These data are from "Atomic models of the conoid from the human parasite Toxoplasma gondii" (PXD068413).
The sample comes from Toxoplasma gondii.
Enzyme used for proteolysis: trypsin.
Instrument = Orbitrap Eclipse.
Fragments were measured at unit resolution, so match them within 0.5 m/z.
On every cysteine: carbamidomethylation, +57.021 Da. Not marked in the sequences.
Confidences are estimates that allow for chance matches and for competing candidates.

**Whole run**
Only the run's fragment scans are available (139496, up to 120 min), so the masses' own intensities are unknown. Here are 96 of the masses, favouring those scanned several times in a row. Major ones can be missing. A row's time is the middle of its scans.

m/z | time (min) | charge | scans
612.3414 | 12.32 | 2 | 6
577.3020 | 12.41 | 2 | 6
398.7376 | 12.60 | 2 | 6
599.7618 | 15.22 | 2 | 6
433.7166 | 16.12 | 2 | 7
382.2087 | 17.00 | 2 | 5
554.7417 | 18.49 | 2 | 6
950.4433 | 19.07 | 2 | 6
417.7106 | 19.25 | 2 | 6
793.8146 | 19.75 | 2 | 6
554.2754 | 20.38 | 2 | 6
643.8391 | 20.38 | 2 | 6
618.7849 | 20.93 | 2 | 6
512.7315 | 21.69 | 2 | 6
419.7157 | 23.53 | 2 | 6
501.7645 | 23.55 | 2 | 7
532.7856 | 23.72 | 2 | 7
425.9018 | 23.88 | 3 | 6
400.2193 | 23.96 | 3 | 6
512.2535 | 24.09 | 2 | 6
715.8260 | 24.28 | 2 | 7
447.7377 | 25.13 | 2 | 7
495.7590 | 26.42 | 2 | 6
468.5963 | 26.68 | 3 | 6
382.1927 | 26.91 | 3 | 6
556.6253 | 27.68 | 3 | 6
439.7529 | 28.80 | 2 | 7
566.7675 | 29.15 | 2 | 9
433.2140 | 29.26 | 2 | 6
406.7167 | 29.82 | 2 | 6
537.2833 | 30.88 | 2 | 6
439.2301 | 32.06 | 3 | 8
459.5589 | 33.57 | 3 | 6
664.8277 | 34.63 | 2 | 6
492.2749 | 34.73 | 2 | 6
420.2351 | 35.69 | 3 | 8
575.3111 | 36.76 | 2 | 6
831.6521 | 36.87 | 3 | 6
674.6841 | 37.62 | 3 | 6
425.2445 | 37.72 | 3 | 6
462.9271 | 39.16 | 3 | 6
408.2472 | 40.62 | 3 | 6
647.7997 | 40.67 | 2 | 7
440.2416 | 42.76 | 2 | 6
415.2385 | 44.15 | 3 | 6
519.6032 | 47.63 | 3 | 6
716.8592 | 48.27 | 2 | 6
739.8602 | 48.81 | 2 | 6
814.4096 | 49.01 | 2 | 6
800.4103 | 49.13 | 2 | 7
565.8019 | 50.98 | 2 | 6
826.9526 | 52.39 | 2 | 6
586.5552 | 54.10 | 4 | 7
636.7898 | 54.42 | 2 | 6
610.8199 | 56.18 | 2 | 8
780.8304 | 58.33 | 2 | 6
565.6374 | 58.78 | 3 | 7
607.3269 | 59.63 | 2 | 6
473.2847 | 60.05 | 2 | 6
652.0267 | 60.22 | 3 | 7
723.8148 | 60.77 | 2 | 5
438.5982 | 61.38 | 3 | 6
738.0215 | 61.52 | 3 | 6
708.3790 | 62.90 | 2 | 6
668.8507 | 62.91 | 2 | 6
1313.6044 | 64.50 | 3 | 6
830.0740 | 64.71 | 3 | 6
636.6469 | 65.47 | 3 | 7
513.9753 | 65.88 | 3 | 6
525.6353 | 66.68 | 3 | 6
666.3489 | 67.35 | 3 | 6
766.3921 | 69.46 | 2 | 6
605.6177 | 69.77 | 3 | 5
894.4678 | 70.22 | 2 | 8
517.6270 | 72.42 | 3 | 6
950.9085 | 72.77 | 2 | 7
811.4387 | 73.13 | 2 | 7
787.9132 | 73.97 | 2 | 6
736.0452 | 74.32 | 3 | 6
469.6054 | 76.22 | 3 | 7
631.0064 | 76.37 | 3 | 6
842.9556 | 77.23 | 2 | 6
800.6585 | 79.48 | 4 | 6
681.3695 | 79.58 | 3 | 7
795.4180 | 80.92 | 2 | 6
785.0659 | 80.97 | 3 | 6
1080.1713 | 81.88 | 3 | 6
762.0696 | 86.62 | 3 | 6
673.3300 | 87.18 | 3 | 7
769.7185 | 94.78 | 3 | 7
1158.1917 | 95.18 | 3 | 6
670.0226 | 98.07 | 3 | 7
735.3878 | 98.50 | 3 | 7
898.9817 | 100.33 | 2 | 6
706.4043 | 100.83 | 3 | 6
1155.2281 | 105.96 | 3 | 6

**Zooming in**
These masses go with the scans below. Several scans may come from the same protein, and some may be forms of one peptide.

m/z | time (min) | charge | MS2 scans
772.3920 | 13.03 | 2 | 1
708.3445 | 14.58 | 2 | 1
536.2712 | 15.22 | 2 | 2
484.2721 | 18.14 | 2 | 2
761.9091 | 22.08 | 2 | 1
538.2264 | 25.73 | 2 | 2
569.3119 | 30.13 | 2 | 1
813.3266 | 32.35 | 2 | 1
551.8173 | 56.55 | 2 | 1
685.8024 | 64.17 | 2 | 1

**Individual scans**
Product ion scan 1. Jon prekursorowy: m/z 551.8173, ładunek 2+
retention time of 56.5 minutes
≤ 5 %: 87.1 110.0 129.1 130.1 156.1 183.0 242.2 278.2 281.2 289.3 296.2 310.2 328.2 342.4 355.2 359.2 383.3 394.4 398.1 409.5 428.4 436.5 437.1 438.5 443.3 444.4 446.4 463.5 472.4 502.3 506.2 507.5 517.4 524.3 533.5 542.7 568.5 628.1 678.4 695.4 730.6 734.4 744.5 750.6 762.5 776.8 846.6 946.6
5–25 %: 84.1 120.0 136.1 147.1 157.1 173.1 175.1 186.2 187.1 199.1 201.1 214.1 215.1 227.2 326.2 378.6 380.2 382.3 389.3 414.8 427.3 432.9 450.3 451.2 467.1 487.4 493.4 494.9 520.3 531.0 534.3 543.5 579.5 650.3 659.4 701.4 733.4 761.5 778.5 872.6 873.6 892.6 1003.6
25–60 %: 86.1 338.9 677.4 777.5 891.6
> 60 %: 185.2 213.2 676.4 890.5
Peak labels:
175.1  y1 +R
450.3  y3 +QF
676.4  y5 +PE
338.9  y5^2+
777.5  y6 +T
389.3  y6^2+
890.5  y7 +L
1003.6  y8 +L
213.2  b2 +VL
326.2  b3 +L
427.3  b4 +T
524.3  b5 +P
157.1  y1-H2O
659.4  y5-NH3
493.4  y8-H2O^2+
185.2  a2
86.1  immonium L/I
120.0  immonium F
428.4  b4 isotope
677.4  y5 isotope
778.5  y6 isotope
891.6  y7 isotope
First choice: VLLTPEQFR (prob. 99%)
From: Peptide-methionine (R)-S-oxide reductase (TGME49_314000, S8G2R7)

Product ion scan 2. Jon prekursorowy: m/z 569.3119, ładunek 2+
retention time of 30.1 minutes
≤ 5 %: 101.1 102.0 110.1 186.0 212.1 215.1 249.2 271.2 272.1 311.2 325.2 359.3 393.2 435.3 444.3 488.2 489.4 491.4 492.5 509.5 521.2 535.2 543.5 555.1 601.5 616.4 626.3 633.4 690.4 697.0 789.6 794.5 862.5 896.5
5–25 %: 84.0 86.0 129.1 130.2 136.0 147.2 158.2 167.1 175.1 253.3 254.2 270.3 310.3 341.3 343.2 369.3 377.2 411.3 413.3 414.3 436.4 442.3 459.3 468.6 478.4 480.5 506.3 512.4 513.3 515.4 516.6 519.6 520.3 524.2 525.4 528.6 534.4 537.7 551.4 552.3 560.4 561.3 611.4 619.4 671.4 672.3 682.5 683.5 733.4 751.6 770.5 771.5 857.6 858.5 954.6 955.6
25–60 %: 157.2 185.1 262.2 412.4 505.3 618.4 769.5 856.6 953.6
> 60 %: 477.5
Peak labels:
147.2  y1 +K
310.3  y2 +Y
411.3  y3 +T
512.4  y4 +T
611.4  y5 +V
682.5  y6 +A
769.5  y7 +S
856.6  y8 +S
953.6  y9 +P
477.5  y9^2+
185.1  b2 +AI
369.3  b4 +PS
129.1  y1-H2O
157.2  a2
341.3  a4
560.4  parent-H2O^2+
86.0  immonium L/I
136.0  immonium Y
513.3  y4 isotope
770.5  y7 isotope
857.6  y8 isotope
954.6  y9 isotope
First choice: AIPSSAVTTYK (prob. 99%)
From: Peptide-methionine (R)-S-oxide reductase (TGME49_314000, S8G2R7)

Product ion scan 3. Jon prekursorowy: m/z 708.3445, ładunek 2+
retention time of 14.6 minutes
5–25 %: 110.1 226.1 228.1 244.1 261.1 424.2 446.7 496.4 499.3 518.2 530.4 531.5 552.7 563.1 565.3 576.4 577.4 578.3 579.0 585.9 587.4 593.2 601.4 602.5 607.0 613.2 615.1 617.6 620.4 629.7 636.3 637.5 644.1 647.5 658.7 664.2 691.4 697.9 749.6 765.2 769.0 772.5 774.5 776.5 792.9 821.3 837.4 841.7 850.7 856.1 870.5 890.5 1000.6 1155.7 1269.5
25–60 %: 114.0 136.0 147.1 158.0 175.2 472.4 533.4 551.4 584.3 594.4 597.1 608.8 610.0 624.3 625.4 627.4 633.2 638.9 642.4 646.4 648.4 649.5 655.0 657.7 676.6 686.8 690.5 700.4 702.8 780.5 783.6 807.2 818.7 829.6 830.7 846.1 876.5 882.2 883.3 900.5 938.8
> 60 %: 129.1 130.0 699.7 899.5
Peak labels:
147.1  y1 +K
261.1  y2 +N
424.2  y3 +Y
587.4  y4 +Y
899.5  y8
1000.6  y9 +T
772.5  b8
829.6  b9 +G
1155.7  b11 +YY
1269.5  b12 +N
129.1  y1-H2O
499.3  b5-H2O
158.0  a2
699.7  parent-H2O^2+
136.0  immonium Y
900.5  y8 isotope
First choice: KGTETPGTGYYNK (prob. 99%)
From: Peptide-methionine (R)-S-oxide reductase (TGME49_314000, S8G2R7)

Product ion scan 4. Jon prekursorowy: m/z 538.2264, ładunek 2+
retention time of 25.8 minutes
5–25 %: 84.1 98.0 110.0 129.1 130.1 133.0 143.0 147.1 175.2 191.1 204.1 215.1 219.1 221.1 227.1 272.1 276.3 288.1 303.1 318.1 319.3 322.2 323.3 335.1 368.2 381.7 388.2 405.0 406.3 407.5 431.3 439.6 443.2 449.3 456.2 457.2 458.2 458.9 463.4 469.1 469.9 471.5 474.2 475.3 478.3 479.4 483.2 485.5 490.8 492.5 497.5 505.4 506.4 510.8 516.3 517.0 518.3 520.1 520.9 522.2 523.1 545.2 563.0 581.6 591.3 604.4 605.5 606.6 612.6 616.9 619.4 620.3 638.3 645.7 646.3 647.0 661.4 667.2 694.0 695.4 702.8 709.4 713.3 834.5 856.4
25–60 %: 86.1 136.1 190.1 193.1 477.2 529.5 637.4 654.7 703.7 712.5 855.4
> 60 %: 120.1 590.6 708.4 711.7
Peak labels:
175.2  y1 +R
335.1  y2 +C
406.3  y3 +A
477.2  y4 +A
637.4  y5 +C
319.3  y5^2+
708.4  y6 +A
855.4  y7 +F
221.1  b2 +GY
368.2  b3 +F
318.1  y2-NH3
388.2  y3-H2O
620.3  y5-NH3
193.1  a2
529.5  parent-H2O^2+
120.1  immonium F
136.1  immonium Y
478.3  y4 isotope
638.3  y5 isotope
709.4  y6 isotope
856.4  y7 isotope
First choice: GYFACAACR (prob. 99%)
From: Peptide-methionine (R)-S-oxide reductase (TGME49_314000, S8G2R7)

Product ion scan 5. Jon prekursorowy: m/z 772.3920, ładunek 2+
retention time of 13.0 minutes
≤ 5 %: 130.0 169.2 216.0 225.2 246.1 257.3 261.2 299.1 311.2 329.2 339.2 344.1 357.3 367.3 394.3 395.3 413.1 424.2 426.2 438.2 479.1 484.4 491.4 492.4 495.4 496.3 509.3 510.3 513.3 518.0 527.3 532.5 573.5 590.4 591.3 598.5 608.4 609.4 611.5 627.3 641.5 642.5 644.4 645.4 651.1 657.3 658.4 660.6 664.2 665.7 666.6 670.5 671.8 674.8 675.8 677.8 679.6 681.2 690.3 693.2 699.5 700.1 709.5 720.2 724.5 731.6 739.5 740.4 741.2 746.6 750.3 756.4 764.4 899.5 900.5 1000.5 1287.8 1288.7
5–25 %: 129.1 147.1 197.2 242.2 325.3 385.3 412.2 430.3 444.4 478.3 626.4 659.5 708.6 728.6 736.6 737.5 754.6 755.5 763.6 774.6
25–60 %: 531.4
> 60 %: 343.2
Against scan 3, this peptide measures about 128.10 Da heavier. Shared peaks include scan 3's y1, y3, y8 and y9.
Peak labels:
147.1  y1 +K
424.2  y3 +YN
899.5  y8
1000.5  y9 +T
1287.8  y12 +GTE
708.6  y13^2+ +K
129.1  y1-H2O
626.4  y5-H2O
724.5  b7-H2O
763.6  parent-H2O^2+
627.3  y5-H2O isotope
1288.7  y12 isotope
First choice: KKGTETPGTGYYNK (prob. 90%)
From: Peptide-methionine (R)-S-oxide reductase (TGME49_314000, S8G2R7)

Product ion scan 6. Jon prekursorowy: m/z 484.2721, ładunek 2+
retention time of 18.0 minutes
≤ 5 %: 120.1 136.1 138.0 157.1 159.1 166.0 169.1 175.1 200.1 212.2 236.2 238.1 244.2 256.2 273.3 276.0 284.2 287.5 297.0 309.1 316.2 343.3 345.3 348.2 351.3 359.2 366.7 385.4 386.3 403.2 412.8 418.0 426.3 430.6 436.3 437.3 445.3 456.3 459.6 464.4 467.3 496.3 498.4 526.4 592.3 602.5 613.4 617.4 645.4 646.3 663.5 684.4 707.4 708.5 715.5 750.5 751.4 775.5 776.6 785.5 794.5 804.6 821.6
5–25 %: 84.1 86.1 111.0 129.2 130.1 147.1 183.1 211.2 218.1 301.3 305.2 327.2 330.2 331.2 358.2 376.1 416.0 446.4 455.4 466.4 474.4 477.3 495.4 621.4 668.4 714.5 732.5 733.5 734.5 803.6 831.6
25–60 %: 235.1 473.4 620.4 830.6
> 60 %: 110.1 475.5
Peak labels:
147.1  y1 +K
218.1  y2 +A
305.2  y3 +S
473.4  y5 +PA
620.4  y6 +F
733.5  y7 +L
830.6  y8 +P
416.0  y8^2+
235.1  b2 +HP
348.2  b3 +L
495.4  b4 +F
592.3  b5 +P
663.5  b6 +A
750.5  b7 +S
821.6  b8 +A
129.2  y1-H2O
200.1  y2-H2O
330.2  b3-H2O
477.3  b4-H2O
645.4  b6-H2O
732.5  b7-H2O
803.6  b8-H2O
358.2  y4-H2O or y7-H2O^2+
475.5  parent-H2O^2+
86.1  immonium L/I
120.1  immonium F
474.4  y5 isotope
496.3  b4 isotope
621.4  y6 isotope
734.5  y7 isotope
804.6  b8-H2O isotope
831.6  y8 isotope
First choice: HPLFPASAK (prob. 99%)
From: Peptide-methionine (R)-S-oxide reductase (TGME49_314000, S8G2R7)

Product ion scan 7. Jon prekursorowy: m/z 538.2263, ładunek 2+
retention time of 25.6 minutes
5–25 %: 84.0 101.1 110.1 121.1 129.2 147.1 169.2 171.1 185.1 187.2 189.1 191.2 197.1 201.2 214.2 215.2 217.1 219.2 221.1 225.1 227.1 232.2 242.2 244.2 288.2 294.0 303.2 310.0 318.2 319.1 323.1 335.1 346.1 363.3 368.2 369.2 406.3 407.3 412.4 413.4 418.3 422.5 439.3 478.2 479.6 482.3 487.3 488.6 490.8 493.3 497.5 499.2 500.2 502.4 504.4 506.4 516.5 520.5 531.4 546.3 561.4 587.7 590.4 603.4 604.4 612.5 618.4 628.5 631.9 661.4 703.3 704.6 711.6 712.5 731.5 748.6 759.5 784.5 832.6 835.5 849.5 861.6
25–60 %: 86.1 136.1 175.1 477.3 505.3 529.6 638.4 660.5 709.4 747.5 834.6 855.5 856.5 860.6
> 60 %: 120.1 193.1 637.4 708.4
Same precursor as scan 4 and at about the same time. The peaks in common include scan 4's b3, y1, y2, y3, y4, y5, y6 and y7.
Peak labels:
175.1  y1 +R
335.1  y2 +C
406.3  y3 +A
477.3  y4 +A
637.4  y5 +C
708.4  y6 +A
855.5  y7 +F
221.1  b2 +GY
368.2  b3 +F
439.3  b4 +A
318.2  y2-NH3
193.1  a2
529.6  parent-H2O^2+
120.1  immonium F
136.1  immonium Y
478.2  y4 isotope
638.4  y5 isotope
709.4  y6 isotope
856.5  y7 isotope
First choice: GYFACAACR (prob. 99%)
From: Peptide-methionine (R)-S-oxide reductase (TGME49_314000, S8G2R7)

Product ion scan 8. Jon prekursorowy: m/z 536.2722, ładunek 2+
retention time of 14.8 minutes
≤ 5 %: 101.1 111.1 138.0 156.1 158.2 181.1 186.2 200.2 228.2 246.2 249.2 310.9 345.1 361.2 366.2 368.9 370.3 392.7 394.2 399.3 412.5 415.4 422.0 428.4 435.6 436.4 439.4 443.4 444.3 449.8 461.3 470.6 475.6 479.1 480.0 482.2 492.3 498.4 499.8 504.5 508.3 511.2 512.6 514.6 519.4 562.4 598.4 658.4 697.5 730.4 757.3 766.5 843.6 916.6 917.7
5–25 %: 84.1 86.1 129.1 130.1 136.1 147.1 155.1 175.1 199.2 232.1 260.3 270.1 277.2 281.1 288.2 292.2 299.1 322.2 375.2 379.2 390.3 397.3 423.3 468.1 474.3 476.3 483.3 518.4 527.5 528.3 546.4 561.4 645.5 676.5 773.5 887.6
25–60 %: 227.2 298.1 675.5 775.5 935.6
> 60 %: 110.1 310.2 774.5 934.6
Peak labels:
175.1  y1 +R
288.2  y2 +I
375.2  y3 +S
561.4  y5 +SV
675.5  y6 +N
774.5  y7 +V
934.6  y8 +C
298.1  b2 +HC
397.3  b3 +V
511.2  b4 +N
598.4  b5 +S
158.2  y1-NH3
658.4  y6-NH3
916.6  y8-H2O
379.2  b3-H2O
766.5  b7-H2O
270.1  a2
527.5  parent-H2O^2+
86.1  immonium L/I
562.4  y5 isotope
676.5  y6 isotope
775.5  y7 isotope
935.6  y8 isotope
First choice: HCVNSVSIR (prob. 99%)
From: Peptide-methionine (R)-S-oxide reductase (TGME49_314000, S8G2R7)

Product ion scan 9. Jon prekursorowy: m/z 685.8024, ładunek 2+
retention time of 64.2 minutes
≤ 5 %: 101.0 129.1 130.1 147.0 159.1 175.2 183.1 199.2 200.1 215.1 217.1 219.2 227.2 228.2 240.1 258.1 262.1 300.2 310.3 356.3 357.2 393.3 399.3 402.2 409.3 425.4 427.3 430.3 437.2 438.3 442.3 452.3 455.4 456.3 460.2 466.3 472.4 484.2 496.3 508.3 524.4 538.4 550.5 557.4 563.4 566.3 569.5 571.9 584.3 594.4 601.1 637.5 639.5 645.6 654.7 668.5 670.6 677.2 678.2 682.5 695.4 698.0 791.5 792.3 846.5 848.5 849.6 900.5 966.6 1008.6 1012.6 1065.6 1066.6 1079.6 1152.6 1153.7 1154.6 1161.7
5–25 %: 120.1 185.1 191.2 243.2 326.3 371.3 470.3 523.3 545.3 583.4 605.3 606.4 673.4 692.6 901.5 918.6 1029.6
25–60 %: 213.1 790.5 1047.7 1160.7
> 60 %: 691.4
Peak labels:
175.2  y1 +R
437.2  y3 +FD
508.3  y4 +A
605.3  y5 +P
848.5  y7 +GW
1065.6  y9 +GC
1152.6  y10 +S
219.2  b2 +FA
523.3  b5 +SGC
1047.7  y9-H2O
191.2  a2
159.1  immonium W
524.4  b5 isotope
606.4  y5 isotope
1066.6  y9 isotope
1153.7  y10 isotope
First choice: FASGCGWPAFDR (prob. 90%)
From: Peptide-methionine (R)-S-oxide reductase (TGME49_314000, S8G2R7)

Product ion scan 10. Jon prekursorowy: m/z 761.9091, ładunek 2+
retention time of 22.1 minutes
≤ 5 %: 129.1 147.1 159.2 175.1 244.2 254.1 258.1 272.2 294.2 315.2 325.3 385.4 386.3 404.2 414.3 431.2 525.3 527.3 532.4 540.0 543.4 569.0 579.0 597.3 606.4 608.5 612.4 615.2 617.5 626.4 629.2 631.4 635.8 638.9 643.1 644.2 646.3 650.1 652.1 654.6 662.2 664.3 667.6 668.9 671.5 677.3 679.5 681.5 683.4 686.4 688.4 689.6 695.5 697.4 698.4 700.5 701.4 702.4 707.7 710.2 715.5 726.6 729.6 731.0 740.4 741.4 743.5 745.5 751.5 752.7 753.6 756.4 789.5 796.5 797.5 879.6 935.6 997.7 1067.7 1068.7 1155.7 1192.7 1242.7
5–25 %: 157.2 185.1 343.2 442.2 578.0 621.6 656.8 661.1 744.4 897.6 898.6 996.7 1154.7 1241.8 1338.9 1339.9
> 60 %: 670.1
Compared with scan 2, this peptide measures about 385.19 Da heavier. Shifted by that mass: scan 2's y1 to 532.4 (y4 here), y2 to 695.5 (y5 here), y3 to 796.5 (y6 here), y4 to 897.6 (y7 here), y5 to 996.7 (y8 here).
Peak labels:
404.2  y3 +QEK
532.4  y4 +K
695.5  y5 +Y
796.5  y6 +T
897.6  y7 +T
996.7  y8 +V
1067.7  y9 +A
1154.7  y10 +S
578.0  y10^2+
1241.8  y11 +S
621.6  y11^2+
1338.9  y12 +P
670.1  y12^2+
726.6  y13^2+ +I
527.3  b6
626.4  b7 +V
129.1  y1-H2O
661.1  y12-H2O^2+
157.2  a2
797.5  y6 isotope
898.6  y7 isotope
997.7  y8 isotope
1068.7  y9 isotope
1155.7  y10 isotope
1242.7  y11 isotope
1339.9  y12 isotope
First choice: AIPSSAVTTYKQEK (prob. 99%)
From: Peptide-methionine (R)-S-oxide reductase (TGME49_314000, S8G2R7)

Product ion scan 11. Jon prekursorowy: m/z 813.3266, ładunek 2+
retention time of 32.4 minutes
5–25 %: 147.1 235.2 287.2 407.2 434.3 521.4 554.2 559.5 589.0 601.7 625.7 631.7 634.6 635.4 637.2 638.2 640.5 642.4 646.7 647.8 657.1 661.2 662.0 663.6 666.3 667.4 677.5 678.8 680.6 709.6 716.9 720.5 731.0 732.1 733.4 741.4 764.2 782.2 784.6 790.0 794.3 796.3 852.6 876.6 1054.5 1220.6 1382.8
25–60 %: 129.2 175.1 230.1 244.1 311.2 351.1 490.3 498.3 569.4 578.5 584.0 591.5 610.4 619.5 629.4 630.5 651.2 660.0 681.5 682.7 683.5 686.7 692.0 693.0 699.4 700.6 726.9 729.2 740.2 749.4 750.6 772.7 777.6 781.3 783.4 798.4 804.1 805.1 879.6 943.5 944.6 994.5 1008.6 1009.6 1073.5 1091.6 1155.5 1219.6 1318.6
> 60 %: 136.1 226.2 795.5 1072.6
Peak labels:
147.1  y1 +K
351.1  y3 +GM[+15.9949]
498.3  y4 +F
699.4  y6 +NS
943.5  y8 +ED
1072.6  y9 +E
1219.6  y10 +M[+15.9949]
610.4  y10^2+
1382.8  y11 +Y
692.0  y11^2+
244.1  b3 +GSV
407.2  b4 +Y
554.2  b5 +M[+15.9949]
129.2  y1-H2O
1054.5  y9-H2O
226.2  b3-H2O
794.3  b7-H2O
804.1  parent-H2O^2+
136.1  immonium Y
944.6  y8 isotope
1073.5  y9 isotope
1220.6  y10 isotope
First choice: GSVYM[+15.9949]EEDNSFGM[+15.9949]K (prob. 99%)
From: Peptide-methionine (R)-S-oxide reductase (TGME49_314000, S8G2R7)

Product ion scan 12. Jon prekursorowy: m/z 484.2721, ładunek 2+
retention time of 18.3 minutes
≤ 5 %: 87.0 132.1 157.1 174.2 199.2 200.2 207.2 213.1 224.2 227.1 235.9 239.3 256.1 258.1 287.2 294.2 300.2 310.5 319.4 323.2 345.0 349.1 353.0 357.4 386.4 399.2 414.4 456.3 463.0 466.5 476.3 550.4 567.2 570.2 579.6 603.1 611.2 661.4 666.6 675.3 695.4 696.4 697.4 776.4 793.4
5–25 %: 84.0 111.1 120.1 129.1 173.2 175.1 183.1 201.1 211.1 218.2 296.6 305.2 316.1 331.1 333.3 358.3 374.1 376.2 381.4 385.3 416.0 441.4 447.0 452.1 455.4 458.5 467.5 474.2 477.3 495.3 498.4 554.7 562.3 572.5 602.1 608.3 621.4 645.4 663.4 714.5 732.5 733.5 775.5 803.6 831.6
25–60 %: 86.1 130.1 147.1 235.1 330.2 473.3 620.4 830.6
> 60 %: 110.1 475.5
The same precursor as scan 6 and at about the same time. Recurring here: scan 6's y1, y2, y3, y5, y6, y7, y8 and y8^2+.
Peak labels:
147.1  y1 +K
218.2  y2 +A
305.2  y3 +S
376.2  y4 +A
473.3  y5 +P
620.4  y6 +F
733.5  y7 +L
830.6  y8 +P
416.0  y8^2+
235.1  b2 +HP
495.3  b4 +LF
663.4  b6 +PA
129.1  y1-H2O
130.1  y1-NH3
201.1  y2-NH3
455.4  y5-H2O
330.2  b3-H2O
477.3  b4-H2O
645.4  b6-H2O
732.5  b7-H2O
207.2  a2
358.3  y4-H2O or y7-H2O^2+
475.5  parent-H2O^2+
86.1  immonium L/I
120.1  immonium F
474.2  y5 isotope
621.4  y6 isotope
831.6  y8 isotope
First choice: HPLFPASAK (prob. 99%)
From: Peptide-methionine (R)-S-oxide reductase (TGME49_314000, S8G2R7)

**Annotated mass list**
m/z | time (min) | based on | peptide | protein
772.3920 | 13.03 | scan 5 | KKGTETPGTGYYNK | Peptide-methionine (R)-S-oxide reductase (S8G2R7)
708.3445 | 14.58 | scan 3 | KGTETPGTGYYNK | Peptide-methionine (R)-S-oxide reductase (S8G2R7)
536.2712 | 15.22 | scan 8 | HCVNSVSIR | Peptide-methionine (R)-S-oxide reductase (S8G2R7)
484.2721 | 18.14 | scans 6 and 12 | HPLFPASAK | Peptide-methionine (R)-S-oxide reductase (S8G2R7)
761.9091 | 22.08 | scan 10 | AIPSSAVTTYKQEK | Peptide-methionine (R)-S-oxide reductase (S8G2R7)
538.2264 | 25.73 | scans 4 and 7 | GYFACAACR | Peptide-methionine (R)-S-oxide reductase (S8G2R7)
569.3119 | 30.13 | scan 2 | AIPSSAVTTYK | Peptide-methionine (R)-S-oxide reductase (S8G2R7)
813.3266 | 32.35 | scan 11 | GSVYM[+15.9949]EEDNSFGM[+15.9949]K | Peptide-methionine (R)-S-oxide reductase (S8G2R7)
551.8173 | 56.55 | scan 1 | VLLTPEQFR | Peptide-methionine (R)-S-oxide reductase (S8G2R7)
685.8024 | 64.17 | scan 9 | FASGCGWPAFDR | Peptide-methionine (R)-S-oxide reductase (S8G2R7)

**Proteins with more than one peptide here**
- Scans 1, 2, 3, 4, 5, 6, 7, 8, 9, 10, 11 and 12: 10 peptides of Peptide-methionine (R)-S-oxide reductase (TGME49_314000, S8G2R7). These scans cover residues 101-109, 113-126, 132-161, 165-178, 207-215 and 222-235 of its 242 residues.